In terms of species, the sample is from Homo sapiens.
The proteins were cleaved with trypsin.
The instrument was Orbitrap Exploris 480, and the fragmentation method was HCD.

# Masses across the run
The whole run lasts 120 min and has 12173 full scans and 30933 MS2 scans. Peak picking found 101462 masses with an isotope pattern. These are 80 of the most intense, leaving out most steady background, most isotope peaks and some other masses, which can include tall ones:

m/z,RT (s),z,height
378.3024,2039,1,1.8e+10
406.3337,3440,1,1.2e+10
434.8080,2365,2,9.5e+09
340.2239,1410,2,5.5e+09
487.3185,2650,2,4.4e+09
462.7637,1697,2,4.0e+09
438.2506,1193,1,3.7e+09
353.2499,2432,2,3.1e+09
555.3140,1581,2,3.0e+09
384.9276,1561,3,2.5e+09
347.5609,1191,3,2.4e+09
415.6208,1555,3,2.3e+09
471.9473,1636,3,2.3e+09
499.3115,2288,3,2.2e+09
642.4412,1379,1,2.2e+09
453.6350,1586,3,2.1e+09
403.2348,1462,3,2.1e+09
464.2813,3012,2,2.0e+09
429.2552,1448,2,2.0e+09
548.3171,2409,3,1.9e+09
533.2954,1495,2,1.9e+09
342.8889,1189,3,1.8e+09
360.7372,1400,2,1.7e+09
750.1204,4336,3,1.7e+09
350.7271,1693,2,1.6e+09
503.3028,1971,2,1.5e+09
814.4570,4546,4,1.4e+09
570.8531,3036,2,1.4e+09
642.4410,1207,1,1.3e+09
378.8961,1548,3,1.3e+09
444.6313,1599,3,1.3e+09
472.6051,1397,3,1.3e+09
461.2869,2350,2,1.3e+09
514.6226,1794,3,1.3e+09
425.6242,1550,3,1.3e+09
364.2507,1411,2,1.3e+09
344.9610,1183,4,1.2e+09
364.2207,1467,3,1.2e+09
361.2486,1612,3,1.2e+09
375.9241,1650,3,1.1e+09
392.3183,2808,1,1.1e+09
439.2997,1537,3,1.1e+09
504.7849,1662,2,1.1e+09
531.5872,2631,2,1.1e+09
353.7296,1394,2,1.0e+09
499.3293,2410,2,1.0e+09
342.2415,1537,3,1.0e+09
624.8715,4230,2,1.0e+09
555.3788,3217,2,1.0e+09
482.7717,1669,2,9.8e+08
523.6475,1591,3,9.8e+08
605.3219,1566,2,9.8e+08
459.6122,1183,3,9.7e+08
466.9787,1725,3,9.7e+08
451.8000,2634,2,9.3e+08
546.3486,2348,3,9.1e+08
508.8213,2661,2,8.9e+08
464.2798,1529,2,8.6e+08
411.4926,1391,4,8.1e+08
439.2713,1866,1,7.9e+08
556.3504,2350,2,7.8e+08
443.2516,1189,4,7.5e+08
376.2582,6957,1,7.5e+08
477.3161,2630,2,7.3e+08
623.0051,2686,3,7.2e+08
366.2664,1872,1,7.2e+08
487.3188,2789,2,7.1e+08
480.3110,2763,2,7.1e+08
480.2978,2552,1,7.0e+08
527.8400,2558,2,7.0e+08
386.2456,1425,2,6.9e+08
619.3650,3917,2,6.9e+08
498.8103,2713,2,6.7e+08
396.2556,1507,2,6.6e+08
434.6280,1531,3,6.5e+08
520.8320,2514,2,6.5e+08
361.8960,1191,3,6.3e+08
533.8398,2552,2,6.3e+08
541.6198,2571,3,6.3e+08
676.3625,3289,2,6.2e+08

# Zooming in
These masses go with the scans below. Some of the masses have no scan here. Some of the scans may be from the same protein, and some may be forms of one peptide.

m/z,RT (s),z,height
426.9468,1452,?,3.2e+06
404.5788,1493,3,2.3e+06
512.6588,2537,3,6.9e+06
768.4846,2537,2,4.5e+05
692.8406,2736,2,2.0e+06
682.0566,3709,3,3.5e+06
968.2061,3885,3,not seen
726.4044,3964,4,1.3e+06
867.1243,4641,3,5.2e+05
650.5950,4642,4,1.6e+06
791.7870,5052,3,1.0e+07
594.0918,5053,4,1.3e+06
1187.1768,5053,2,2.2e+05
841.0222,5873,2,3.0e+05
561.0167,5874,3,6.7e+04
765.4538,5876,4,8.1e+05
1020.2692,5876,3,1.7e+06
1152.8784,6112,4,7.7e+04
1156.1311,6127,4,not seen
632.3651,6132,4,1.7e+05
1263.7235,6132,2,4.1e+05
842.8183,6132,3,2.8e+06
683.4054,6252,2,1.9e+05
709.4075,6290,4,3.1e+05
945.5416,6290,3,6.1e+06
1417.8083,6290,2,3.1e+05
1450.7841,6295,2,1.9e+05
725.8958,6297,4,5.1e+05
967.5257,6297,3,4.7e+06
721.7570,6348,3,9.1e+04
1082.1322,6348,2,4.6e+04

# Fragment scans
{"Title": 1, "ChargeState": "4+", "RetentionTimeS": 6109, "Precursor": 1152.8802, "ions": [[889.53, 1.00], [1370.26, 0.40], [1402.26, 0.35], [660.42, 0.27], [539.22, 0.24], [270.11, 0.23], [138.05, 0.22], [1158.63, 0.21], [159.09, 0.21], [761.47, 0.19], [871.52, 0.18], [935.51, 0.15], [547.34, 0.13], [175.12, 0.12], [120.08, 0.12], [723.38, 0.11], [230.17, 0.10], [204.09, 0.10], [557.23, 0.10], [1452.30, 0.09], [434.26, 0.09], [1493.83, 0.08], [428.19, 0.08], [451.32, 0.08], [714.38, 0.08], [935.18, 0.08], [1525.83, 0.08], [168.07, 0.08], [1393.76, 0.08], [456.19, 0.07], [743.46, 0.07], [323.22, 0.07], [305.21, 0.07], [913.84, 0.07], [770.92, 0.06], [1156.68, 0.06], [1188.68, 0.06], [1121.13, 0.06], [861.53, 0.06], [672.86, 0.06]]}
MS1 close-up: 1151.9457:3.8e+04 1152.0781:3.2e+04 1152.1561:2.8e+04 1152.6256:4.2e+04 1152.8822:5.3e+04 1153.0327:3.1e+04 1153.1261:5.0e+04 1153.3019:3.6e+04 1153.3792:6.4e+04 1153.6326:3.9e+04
Candidate: [TMTpro]-ELLTQPGDWTLFVPTNDAFK[TMTpro]GM[Oxidation]TSEEK[TMTpro]EILIR as its M+1 isotope
Match confidence: 85%
Not ruled out: something unlisted - 15%
Source protein: Periostin (POSTN, Q15063)
Labelled peaks:
175.12 → y1
1188.68 → y15++
1402.26 → y19++
935.18 → y19+++
434.26 → b1
547.34 → b2
660.42 → b3
761.47 → b4
889.53 → b5
1158.63 → b8
1156.68 → y15-CH4SO++
1370.26 → y19-CH4SO++
1393.76 → y19-NH3++
743.46 → b4-H2O
871.52 → b5-H2O
861.53 → a5
270.11 → internal PGD
456.19 → internal PGDW
557.23 → internal PGDWT
120.08 → F immonium
159.09 → W immonium
305.21 → tag ion
935.51 → y19+++ iso1

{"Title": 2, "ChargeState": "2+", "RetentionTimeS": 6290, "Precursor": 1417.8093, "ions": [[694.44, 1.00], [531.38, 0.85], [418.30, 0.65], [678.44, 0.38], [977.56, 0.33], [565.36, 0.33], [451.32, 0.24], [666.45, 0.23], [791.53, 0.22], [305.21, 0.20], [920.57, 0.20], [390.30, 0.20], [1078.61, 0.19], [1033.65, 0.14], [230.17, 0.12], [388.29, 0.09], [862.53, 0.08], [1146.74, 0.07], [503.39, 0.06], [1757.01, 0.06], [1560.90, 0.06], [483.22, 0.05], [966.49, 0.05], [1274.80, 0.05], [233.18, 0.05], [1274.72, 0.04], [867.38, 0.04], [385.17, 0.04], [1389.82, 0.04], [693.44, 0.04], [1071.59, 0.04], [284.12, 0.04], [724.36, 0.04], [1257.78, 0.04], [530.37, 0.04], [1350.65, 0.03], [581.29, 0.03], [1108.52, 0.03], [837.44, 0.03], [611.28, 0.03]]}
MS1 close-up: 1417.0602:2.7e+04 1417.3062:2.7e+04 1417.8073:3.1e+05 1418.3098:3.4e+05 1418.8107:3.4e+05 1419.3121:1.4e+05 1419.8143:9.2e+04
Candidate: [TMTpro]-LLYPADTPVGNDQLLEILNK[TMTpro]
Match confidence: 99%
Not ruled out: -
Source protein: Periostin (POSTN, Q15063)
Labelled peaks:
451.32 → y1
565.36 → y2
678.44 → y3
791.53 → y4
920.57 → y5
1033.65 → y6
1146.74 → y7
1274.80 → y8
1389.82 → y9
1560.90 → y11
1757.01 → y13
418.30 → b1
531.38 → b2
694.44 → b3
862.53 → b5
977.56 → b6
1078.61 → b7
1274.72 → b9
1257.78 → y8-NH3
390.30 → a1
503.39 → a2
666.45 → a3
284.12 → internal PAD
385.17 → internal PADT
483.22 → internal PVGND
581.29 → internal PADTPV
611.28 → internal PVGNDQ
305.21 → tag ion

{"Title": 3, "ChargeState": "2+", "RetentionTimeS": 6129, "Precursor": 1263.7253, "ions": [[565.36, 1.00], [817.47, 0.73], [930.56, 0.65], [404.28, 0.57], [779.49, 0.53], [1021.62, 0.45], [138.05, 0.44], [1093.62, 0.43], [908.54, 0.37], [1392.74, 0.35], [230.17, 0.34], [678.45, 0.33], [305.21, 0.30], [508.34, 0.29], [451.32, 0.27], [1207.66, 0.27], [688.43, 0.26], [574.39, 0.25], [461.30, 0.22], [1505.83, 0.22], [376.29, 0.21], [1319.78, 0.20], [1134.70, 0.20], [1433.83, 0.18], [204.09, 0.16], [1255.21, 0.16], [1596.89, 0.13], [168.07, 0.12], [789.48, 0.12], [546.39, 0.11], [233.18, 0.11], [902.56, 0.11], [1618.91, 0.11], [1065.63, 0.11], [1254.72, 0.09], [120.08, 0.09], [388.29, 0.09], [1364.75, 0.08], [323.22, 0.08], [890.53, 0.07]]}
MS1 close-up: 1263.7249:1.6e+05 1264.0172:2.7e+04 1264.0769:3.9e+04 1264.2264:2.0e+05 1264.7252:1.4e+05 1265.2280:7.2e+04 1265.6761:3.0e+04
Candidate: [TMTpro]-VGLNELYNGQILETIGGK[TMTpro]
Match confidence: 99%
Not ruled out: -
Source protein: Periostin (POSTN, Q15063)
Labelled peaks:
451.32 → y1
508.34 → y2
565.36 → y3
678.45 → y4
779.49 → y5
908.54 → y6
1021.62 → y7
1134.70 → y8
1319.78 → y10
1433.83 → y11
1596.89 → y12
404.28 → b1
461.30 → b2
574.39 → b3
688.43 → b4
817.47 → b5
930.56 → b6
1093.62 → b7
1207.66 → b8
1392.74 → b10
1505.83 → b11
1618.91 → b12
890.53 → y6-H2O
376.29 → a1
546.39 → a3
789.48 → a5
902.56 → a6
1065.63 → a7
1364.75 → a10
1254.72 → precursor-H2O++
1255.21 → precursor-NH3++
305.21 → tag ion

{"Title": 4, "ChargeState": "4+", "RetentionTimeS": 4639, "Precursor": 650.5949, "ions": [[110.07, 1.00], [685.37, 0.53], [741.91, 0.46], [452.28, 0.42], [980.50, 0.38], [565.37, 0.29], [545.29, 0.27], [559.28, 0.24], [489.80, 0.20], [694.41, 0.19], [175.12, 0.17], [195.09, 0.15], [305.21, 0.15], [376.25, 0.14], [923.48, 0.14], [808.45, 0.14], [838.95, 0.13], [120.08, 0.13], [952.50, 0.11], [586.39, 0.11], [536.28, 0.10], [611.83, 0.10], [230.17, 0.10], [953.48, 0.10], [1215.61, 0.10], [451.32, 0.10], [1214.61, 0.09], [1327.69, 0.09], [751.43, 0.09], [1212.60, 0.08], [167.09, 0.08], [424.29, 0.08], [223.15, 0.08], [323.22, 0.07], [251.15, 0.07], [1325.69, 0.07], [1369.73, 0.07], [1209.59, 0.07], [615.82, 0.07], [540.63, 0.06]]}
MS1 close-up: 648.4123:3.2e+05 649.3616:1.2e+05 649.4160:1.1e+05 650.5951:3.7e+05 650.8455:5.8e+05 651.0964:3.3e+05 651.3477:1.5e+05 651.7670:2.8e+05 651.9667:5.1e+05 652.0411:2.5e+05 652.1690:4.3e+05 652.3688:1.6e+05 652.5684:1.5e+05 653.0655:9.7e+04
Candidate: [TMTpro]-FIEGGDGHLFEDEEIK[TMTpro]R
Match confidence: 99%
Not ruled out: -
Source protein: Periostin (POSTN, Q15063)
Labelled peaks:
175.12 → y1
489.80 → y5++
611.83 → y7++
1369.73 → y8
685.37 → y8++
741.91 → y9++
540.63 → y10+++
838.95 → y11++
953.48 → y14++
452.28 → b1
565.37 → b2
694.41 → b3
751.43 → b4
808.45 → b5
923.48 → b6
980.50 → b7
559.28 → b8++
615.82 → b9++
424.29 → a1
952.50 → a7
167.09 → internal GH-CO
195.09 → internal GH
223.15 → internal HL-CO
251.15 → internal HL
110.07 → H immonium
120.08 → F immonium
305.21 → tag ion

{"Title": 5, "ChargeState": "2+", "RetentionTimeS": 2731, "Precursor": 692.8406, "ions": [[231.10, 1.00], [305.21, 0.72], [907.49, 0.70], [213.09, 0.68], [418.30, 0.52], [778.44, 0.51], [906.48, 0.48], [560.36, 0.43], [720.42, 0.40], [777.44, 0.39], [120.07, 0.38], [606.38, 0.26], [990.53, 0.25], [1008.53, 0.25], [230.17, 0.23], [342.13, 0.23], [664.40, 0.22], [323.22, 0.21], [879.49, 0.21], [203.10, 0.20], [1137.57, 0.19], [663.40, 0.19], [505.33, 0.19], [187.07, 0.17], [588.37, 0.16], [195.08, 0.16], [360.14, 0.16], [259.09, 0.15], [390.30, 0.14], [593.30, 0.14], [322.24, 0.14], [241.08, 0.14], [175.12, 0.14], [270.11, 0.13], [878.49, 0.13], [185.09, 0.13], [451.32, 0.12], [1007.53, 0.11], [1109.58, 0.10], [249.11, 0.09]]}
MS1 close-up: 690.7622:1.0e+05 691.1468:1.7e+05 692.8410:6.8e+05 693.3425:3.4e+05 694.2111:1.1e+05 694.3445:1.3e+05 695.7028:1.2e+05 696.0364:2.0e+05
Candidate: [TMTpro]-ISTGGGETEET
Match confidence: 99%
Not ruled out: -
Source protein: Periostin (POSTN, Q15063)
Labelled peaks:
120.07 → y1
249.11 → y2
418.30 → b1
505.33 → b2
606.38 → b3
663.40 → b4
720.42 → b5
777.44 → b6
906.48 → b7
1007.53 → b8
231.10 → y2-H2O
360.14 → y3-H2O
588.37 → b3-H2O
390.30 → a1
878.49 → a7
187.07 → internal GE
241.08 → internal EE-H2O
259.09 → internal EE
305.21 → tag ion

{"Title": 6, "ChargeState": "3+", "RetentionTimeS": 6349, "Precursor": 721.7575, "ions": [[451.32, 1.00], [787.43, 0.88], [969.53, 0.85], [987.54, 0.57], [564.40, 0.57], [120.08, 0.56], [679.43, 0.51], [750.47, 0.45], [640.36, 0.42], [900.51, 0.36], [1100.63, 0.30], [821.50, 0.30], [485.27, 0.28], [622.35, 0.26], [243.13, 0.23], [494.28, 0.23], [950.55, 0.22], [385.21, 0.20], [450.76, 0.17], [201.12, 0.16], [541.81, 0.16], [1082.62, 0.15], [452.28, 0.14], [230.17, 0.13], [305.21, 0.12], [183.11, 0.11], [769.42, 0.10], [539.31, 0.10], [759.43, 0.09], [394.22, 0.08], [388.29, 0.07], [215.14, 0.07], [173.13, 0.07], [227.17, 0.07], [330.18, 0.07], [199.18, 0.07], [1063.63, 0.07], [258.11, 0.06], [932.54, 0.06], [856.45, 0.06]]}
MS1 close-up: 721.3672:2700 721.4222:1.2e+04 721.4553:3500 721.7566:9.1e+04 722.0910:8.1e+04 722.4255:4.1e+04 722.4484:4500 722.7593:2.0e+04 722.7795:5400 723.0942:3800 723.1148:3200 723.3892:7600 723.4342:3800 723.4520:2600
Candidate: [TMTpro]-FSTFLSLLEAADLK[TMTpro]
Match confidence: 99%
Not ruled out: -
Source protein: Periostin (POSTN, Q15063)
Labelled peaks:
451.32 → y1
564.40 → y2
679.43 → y3
750.47 → y4
821.50 → y5
950.55 → y6
1063.63 → y7
452.28 → b1
539.31 → b2
640.36 → b3
787.43 → b4
900.51 → b5
987.54 → b6
1100.63 → b7
932.54 → y6-H2O
622.35 → b3-H2O
769.42 → b4-H2O
969.53 → b6-H2O
1082.62 → b7-H2O
759.43 → a4
173.13 → internal LS-CO
183.11 → internal LS-H2O
199.18 → internal LL-CO
201.12 → internal LS
215.14 → internal LE-CO
227.17 → internal LL
243.13 → internal LE
258.11 → internal AAD
120.08 → F immonium
305.21 → tag ion

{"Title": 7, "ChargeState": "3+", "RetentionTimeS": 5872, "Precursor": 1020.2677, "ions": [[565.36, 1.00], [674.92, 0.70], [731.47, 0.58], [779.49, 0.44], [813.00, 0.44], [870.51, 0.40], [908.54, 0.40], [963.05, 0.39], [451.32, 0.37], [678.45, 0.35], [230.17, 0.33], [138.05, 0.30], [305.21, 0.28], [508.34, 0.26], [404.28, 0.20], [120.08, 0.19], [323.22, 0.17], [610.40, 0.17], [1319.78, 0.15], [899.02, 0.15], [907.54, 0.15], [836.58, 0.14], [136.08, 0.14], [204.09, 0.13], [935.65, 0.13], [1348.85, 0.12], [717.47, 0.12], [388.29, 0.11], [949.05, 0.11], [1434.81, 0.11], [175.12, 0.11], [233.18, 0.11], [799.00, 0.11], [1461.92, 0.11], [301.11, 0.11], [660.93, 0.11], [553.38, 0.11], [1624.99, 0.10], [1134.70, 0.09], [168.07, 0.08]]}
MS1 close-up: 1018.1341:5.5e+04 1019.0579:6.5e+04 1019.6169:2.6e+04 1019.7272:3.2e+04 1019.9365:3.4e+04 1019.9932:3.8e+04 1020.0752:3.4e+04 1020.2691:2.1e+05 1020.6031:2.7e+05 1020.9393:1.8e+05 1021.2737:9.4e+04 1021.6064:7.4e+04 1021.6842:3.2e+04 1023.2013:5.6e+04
Relative to scan 3, this peptide measures about 532.35 Da heavier. Shared peaks include scan 3's y1, y2, y3, y4, y5, y6, y8 and y10.
Candidate: [TMTpro]-VK[TMTpro]VGLNELYN[Deamidated]GQILETIGGK[TMTpro]
Match confidence: 99%
Not ruled out: -
Source protein: Periostin (POSTN, Q15063)
Labelled peaks:
451.32 → y1
508.34 → y2
565.36 → y3
678.45 → y4
779.49 → y5
908.54 → y6
1134.70 → y8
1319.78 → y10
1434.81 → y11
404.28 → b1
836.58 → b2
935.65 → b3
553.38 → b5++
610.40 → b6++
1348.85 → b7
674.92 → b7++
1461.92 → b8
731.47 → b8++
1624.99 → b9
813.00 → b9++
870.51 → b10++
899.02 → b11++
963.05 → b12++
301.11 → internal N[Deamidated]GQ
136.08 → Y immonium
305.21 → tag ion

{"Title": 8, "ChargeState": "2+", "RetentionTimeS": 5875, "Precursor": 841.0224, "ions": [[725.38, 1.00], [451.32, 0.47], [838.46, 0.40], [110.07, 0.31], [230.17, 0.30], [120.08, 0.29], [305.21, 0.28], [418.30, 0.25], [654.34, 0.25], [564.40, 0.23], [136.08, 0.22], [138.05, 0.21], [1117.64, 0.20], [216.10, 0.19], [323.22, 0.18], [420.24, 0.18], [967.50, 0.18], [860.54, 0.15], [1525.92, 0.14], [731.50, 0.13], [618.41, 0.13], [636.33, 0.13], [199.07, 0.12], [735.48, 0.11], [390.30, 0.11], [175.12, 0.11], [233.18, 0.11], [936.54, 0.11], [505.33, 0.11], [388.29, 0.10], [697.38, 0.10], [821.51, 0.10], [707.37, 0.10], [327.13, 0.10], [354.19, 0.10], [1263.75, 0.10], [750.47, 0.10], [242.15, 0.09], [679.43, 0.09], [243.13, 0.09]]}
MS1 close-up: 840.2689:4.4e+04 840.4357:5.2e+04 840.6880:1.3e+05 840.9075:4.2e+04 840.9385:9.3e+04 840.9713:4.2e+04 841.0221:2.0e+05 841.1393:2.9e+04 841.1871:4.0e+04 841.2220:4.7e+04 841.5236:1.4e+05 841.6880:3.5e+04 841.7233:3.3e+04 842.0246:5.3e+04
Compared with scan 6, this peptide measures about 482.22 Da lighter. Recurring here: that scan's y1, y2, y3, y4 and y5. Shifted by that mass: that scan's b5 to 418.30 (b1 here), b6 to 505.33 (b2 here), b7 to 618.41 (b3 here).
Candidate: [TMTpro]-LSLLEAADLK[TMTpro]
Match confidence: 99%
Not ruled out: -
Source protein: Periostin (POSTN, Q15063)
Labelled peaks:
451.32 → y1
564.40 → y2
679.43 → y3
750.47 → y4
821.51 → y5
1263.75 → y9
418.30 → b1
505.33 → b2
618.41 → b3
731.50 → b4
860.54 → b5
1117.64 → b8
390.30 → a1
305.21 → tag ion

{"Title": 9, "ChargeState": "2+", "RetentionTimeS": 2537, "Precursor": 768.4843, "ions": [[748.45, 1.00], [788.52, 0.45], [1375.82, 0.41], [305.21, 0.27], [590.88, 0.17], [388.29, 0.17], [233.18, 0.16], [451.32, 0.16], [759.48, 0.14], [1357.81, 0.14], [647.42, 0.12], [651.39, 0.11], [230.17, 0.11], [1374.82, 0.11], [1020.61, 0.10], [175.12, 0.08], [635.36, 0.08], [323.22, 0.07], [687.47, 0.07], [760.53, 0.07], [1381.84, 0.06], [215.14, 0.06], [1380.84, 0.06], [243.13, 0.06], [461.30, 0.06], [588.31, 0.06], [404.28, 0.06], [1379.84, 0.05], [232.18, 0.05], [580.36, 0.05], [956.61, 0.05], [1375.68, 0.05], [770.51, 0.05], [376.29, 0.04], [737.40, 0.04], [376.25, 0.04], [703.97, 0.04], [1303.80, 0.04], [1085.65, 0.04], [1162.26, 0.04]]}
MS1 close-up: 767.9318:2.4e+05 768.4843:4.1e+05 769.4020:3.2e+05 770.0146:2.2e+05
Candidate: EIIK[TMTpro]PAEK[TMTpro]
Match confidence: 99%
Not ruled out: -
Source protein: Periostin (POSTN, Q15063)
Labelled peaks:
451.32 → y1
580.36 → y2
651.39 → y3
748.45 → y4
590.88 → y5++
647.42 → y6++
703.97 → y7++
243.13 → b2
788.52 → b4
956.61 → b6
1085.65 → b7
770.51 → b4-H2O
215.14 → a2
760.53 → a4
759.48 → precursor-H2O++
305.21 → tag ion

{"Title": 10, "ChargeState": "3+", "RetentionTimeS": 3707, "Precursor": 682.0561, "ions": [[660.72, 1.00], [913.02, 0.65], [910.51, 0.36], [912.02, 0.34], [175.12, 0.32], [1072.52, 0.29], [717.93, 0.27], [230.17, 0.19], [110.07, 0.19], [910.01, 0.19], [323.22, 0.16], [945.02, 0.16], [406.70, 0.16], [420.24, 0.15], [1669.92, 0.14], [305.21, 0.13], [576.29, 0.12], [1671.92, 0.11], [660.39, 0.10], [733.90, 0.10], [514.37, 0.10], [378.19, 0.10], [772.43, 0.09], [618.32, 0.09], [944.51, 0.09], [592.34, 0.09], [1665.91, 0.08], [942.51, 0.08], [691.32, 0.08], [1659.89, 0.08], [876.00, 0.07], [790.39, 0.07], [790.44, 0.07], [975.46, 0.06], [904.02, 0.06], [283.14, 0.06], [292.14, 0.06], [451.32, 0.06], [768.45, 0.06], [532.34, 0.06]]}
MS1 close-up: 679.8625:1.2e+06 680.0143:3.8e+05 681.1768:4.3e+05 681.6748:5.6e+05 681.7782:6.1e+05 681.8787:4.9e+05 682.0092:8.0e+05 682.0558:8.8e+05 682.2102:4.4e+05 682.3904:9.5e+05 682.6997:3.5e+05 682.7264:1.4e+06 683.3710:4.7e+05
Candidate: [TMTpro]-GM[Oxidation]TSEEK[TMTpro]E[Methyl]ILIR
Match confidence: 15%
Not ruled out: [TMTpro]-GM[Oxidation]TSE[Methyl]EK[TMTpro]EILIR - 15%; [TMTpro]-GM[Oxidation]TSEE[Methyl]K[TMTpro]EILIR - 15%; something unlisted - 55%
Same sequence; the site is what is uncertain.
Source protein: Periostin (POSTN, Q15063), if the peptide is right
Labelled peaks for the leading candidate:
175.12 → y1
514.37 → y4
717.93 → y9++
768.45 → y10++
1665.91 → y11-NH3
660.72 → precursor-CH4SO+++
305.21 → tag ion

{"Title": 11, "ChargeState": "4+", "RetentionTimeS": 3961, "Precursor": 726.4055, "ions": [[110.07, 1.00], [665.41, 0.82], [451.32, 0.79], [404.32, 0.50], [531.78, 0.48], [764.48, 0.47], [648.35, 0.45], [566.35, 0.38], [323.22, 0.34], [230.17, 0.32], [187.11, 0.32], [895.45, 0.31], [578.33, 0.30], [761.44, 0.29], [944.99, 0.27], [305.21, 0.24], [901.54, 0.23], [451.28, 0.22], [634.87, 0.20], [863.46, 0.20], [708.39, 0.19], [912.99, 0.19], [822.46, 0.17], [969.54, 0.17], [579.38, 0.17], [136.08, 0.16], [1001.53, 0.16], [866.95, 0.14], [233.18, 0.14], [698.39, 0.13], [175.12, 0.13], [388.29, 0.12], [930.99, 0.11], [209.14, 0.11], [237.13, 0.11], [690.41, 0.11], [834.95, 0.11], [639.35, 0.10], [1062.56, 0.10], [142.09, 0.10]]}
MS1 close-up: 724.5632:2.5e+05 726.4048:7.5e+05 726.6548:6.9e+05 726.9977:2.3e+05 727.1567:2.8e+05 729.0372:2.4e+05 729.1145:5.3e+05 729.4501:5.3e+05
Candidate: [TMTpro]-SK[TMTpro]ESDIM[Oxidation]TTN[Deamidated]GVIHVVDK[TMTpro]
Match confidence: 95%
Not ruled out: -
Source protein: Periostin (POSTN, Q15063)
Labelled peaks:
451.32 → y1
566.35 → y2
665.41 → y3
764.48 → y4
901.54 → y5
451.28 → y5++
578.33 → b5++
634.87 → b6++
708.39 → b7++
866.95 → b10++
895.45 → b11++
944.99 → b12++
1001.53 → b13++
209.14 → internal HV-CO
237.13 → internal HV
110.07 → H immonium
305.21 → tag ion

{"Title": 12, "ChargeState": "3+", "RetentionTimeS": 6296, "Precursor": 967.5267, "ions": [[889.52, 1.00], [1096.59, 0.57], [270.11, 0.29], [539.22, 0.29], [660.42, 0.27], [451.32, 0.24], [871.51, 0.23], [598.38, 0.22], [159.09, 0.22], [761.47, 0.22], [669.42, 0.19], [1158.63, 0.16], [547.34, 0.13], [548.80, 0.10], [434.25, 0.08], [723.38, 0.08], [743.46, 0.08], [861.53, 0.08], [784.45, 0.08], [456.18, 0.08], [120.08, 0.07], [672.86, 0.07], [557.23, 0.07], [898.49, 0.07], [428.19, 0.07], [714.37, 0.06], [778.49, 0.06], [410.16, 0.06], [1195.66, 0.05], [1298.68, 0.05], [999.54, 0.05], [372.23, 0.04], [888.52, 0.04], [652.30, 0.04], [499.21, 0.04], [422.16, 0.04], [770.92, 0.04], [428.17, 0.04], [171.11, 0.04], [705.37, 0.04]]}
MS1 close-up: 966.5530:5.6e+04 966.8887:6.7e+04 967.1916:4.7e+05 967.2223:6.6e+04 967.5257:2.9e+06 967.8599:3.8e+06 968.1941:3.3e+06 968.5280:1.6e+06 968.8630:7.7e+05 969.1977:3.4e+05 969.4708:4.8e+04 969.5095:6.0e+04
Candidate: [TMTpro]-ELLTQPGDWTLFVPTNDAFK[TMTpro]
Match confidence: 99%
Not ruled out: -
Source protein: Periostin (POSTN, Q15063)
Labelled peaks:
451.32 → y1
598.38 → y2
669.42 → y3
784.45 → y4
898.49 → y5
999.54 → y6
1096.59 → y7
548.80 → y7++
1195.66 → y8
434.25 → b1
547.34 → b2
660.42 → b3
761.47 → b4
889.52 → b5
1158.63 → b8
743.46 → b4-H2O
871.51 → b5-H2O
861.53 → a5
270.11 → internal PGD
428.17 → internal PTND
456.18 → internal PGDW
499.21 → internal PTNDA
557.23 → internal PGDWT
120.08 → F immonium
159.09 → W immonium

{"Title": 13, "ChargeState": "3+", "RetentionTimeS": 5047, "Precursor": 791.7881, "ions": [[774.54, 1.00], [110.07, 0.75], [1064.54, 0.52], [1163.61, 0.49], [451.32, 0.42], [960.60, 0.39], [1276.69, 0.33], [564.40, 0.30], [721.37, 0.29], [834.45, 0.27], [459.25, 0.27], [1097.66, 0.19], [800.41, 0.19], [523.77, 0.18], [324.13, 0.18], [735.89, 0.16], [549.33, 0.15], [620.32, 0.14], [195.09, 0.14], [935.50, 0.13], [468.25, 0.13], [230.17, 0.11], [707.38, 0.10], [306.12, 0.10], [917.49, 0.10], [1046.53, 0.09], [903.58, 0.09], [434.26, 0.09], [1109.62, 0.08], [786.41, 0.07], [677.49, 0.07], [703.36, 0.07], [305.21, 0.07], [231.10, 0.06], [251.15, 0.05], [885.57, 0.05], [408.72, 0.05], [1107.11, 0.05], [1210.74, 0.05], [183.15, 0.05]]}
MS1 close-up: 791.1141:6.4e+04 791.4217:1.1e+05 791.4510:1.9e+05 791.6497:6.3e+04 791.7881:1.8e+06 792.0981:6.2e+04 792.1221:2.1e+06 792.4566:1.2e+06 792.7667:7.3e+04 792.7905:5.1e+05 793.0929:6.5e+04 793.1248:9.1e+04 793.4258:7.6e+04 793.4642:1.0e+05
Candidate: [TMTpro]-EGETITEVIHGEPIIK[TMTpro]
Match confidence: 99%
Not ruled out: -
Source protein: Periostin (POSTN, Q15063)
Labelled peaks:
451.32 → y1
564.40 → y2
677.49 → y3
774.54 → y4
903.58 → y5
960.60 → y6
1097.66 → y7
549.33 → y7++
1210.74 → y8
434.26 → b1
620.32 → b3
721.37 → b4
834.45 → b5
935.50 → b6
1064.54 → b7
1163.61 → b8
1276.69 → b9
707.38 → b10++
735.89 → b11++
800.41 → b12++
885.57 → y5-H2O
703.36 → b4-H2O
917.49 → b6-H2O
1046.53 → b7-H2O
195.09 → internal HG
231.10 → internal ET
251.15 → internal IH
306.12 → internal HGE-H2O
324.13 → internal HGE
110.07 → H immonium
305.21 → tag ion

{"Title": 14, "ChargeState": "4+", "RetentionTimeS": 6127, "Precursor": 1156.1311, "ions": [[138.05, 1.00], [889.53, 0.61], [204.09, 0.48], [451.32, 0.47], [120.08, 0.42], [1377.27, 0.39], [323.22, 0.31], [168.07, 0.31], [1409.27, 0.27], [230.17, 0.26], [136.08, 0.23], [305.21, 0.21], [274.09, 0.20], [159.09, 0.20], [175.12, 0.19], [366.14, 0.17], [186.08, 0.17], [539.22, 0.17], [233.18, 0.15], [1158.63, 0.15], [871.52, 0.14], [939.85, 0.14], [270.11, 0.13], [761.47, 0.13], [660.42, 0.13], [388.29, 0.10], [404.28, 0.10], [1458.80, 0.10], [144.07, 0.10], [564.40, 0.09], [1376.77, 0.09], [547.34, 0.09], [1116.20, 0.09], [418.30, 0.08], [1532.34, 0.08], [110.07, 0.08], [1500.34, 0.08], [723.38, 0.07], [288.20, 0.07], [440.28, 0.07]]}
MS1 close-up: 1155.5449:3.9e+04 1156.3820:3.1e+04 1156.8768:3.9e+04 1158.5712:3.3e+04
Candidate: unknown

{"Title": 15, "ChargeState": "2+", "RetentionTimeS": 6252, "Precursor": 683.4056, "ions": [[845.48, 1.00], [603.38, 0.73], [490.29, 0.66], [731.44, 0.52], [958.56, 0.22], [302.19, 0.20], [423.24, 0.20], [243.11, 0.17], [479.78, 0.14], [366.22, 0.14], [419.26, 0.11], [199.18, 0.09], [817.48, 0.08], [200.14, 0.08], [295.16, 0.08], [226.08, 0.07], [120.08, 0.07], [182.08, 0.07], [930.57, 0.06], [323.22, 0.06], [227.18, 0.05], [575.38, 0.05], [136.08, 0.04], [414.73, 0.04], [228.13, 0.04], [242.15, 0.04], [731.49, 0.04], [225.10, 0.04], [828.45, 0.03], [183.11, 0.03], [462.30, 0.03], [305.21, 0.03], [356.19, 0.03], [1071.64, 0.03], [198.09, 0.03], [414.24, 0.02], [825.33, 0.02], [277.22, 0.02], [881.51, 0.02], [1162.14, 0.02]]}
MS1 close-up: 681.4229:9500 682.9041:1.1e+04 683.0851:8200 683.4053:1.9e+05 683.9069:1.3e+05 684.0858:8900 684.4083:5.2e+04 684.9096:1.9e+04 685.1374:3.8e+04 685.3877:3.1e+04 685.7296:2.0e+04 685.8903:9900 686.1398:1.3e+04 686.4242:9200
Candidate: [TMTpro]-NALQNIILY
Match confidence: 99%
Not ruled out: -
Source protein: Periostin (POSTN, Q15063)
Labelled peaks:
182.08 → y1
295.16 → y2
419.26 → b1
490.29 → b2
603.38 → b3
731.44 → b4
845.48 → b5
958.56 → b6
1071.64 → b7
828.45 → b5-NH3
462.30 → a2
575.38 → a3
817.48 → a5
930.57 → a6
199.18 → internal II-CO
200.14 → internal NI-CO
227.18 → internal II
228.13 → internal NI
242.15 → internal LQ
243.11 → internal QN
356.19 → internal LQN
136.08 → Y immonium
305.21 → tag ion

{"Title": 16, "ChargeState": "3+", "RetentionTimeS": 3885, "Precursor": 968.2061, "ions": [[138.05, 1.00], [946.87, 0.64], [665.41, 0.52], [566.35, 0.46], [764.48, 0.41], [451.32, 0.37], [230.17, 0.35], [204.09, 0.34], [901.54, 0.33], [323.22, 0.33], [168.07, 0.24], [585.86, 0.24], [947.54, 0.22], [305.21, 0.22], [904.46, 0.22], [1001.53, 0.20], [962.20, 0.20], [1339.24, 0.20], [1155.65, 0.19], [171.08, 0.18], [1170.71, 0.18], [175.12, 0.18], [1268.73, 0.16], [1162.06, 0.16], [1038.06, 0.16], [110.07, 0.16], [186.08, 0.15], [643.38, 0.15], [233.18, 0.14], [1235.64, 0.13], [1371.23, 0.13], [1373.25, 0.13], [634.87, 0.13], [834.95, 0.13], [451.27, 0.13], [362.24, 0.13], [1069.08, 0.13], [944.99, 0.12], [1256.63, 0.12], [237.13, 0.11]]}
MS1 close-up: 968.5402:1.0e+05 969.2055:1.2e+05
The same neutral mass as scan 11, in a different charge state. The peaks in common include scan 11's b12++, b13++, y1, y2, y3, y4, y5 and y5++.
Candidate: [TMTpro]-SK[TMTpro]ESDIM[Oxidation]TTN[Deamidated]GVIHVVDK[TMTpro]
Match confidence: 98%
Not ruled out: -
Source protein: Periostin (POSTN, Q15063)
Labelled peaks:
451.32 → y1
566.35 → y2
665.41 → y3
764.48 → y4
901.54 → y5
451.27 → y5++
1170.71 → y8
585.86 → y8++
643.38 → y9++
1155.65 → b5
1268.73 → b6
634.87 → b6++
944.99 → b12++
1001.53 → b13++
946.87 → precursor-CH4SO+++
962.20 → precursor-H2O+++
237.13 → internal HV
110.07 → H immonium
305.21 → tag ion

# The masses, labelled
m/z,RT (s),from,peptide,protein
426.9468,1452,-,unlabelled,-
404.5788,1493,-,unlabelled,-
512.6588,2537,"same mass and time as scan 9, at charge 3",EIIK[TMTpro]PAEK[TMTpro],POSTN
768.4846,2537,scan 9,EIIK[TMTpro]PAEK[TMTpro],POSTN
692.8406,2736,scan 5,[TMTpro]-ISTGGGETEET,POSTN
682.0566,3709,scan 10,[TMTpro]-GM[Oxidation]TSEEK[TMTpro]E[Methyl]ILIR (only a guess),"POSTN, if the peptide is right"
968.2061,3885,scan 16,[TMTpro]-SK[TMTpro]ESDIM[Oxidation]TTN[Deamidated]GVIHVVDK[TMTpro],POSTN
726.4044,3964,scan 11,[TMTpro]-SK[TMTpro]ESDIM[Oxidation]TTN[Deamidated]GVIHVVDK[TMTpro],POSTN
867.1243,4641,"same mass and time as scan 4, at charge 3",[TMTpro]-FIEGGDGHLFEDEEIK[TMTpro]R,POSTN
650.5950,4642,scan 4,[TMTpro]-FIEGGDGHLFEDEEIK[TMTpro]R,POSTN
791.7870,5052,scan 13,[TMTpro]-EGETITEVIHGEPIIK[TMTpro],POSTN
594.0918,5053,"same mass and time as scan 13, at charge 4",[TMTpro]-EGETITEVIHGEPIIK[TMTpro],POSTN
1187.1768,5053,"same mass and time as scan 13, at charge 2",[TMTpro]-EGETITEVIHGEPIIK[TMTpro],POSTN
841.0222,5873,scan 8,[TMTpro]-LSLLEAADLK[TMTpro],POSTN
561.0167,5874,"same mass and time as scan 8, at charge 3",[TMTpro]-LSLLEAADLK[TMTpro],POSTN
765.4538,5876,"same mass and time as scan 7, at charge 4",[TMTpro]-VK[TMTpro]VGLNELYN[Deamidated]GQILETIGGK[TMTpro],POSTN
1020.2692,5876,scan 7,[TMTpro]-VK[TMTpro]VGLNELYN[Deamidated]GQILETIGGK[TMTpro],POSTN
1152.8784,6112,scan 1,[TMTpro]-ELLTQPGDWTLFVPTNDAFK[TMTpro]GM[Oxidation]TSEEK[TMTpro]EILIR as its M+1 isotope,POSTN
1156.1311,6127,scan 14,unlabelled,-
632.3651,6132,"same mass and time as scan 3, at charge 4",[TMTpro]-VGLNELYNGQILETIGGK[TMTpro],POSTN
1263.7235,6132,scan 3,[TMTpro]-VGLNELYNGQILETIGGK[TMTpro],POSTN
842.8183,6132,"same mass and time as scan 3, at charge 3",[TMTpro]-VGLNELYNGQILETIGGK[TMTpro],POSTN
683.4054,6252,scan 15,[TMTpro]-NALQNIILY,POSTN
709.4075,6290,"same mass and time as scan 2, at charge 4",[TMTpro]-LLYPADTPVGNDQLLEILNK[TMTpro],POSTN
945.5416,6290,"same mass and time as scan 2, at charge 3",[TMTpro]-LLYPADTPVGNDQLLEILNK[TMTpro],POSTN
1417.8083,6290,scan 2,[TMTpro]-LLYPADTPVGNDQLLEILNK[TMTpro],POSTN
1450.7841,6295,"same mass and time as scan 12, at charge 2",[TMTpro]-ELLTQPGDWTLFVPTNDAFK[TMTpro],POSTN
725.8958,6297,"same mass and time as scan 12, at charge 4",[TMTpro]-ELLTQPGDWTLFVPTNDAFK[TMTpro],POSTN
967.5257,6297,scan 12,[TMTpro]-ELLTQPGDWTLFVPTNDAFK[TMTpro],POSTN
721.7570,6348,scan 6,[TMTpro]-FSTFLSLLEAADLK[TMTpro],POSTN
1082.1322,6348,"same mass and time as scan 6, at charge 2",[TMTpro]-FSTFLSLLEAADLK[TMTpro],POSTN

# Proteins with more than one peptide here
- Scans 1, 2, 3, 4, 5, 6, 7, 8, 9, 11, 12, 13, 15 and 16: 13 peptides of Periostin (POSTN, Q15063). These scans cover residues 436-455, 490-497, 509-554, 557-565, 609-646, 716-731, 765-775 and 790-806 of its 836 residues. Scan 10 may belong here too.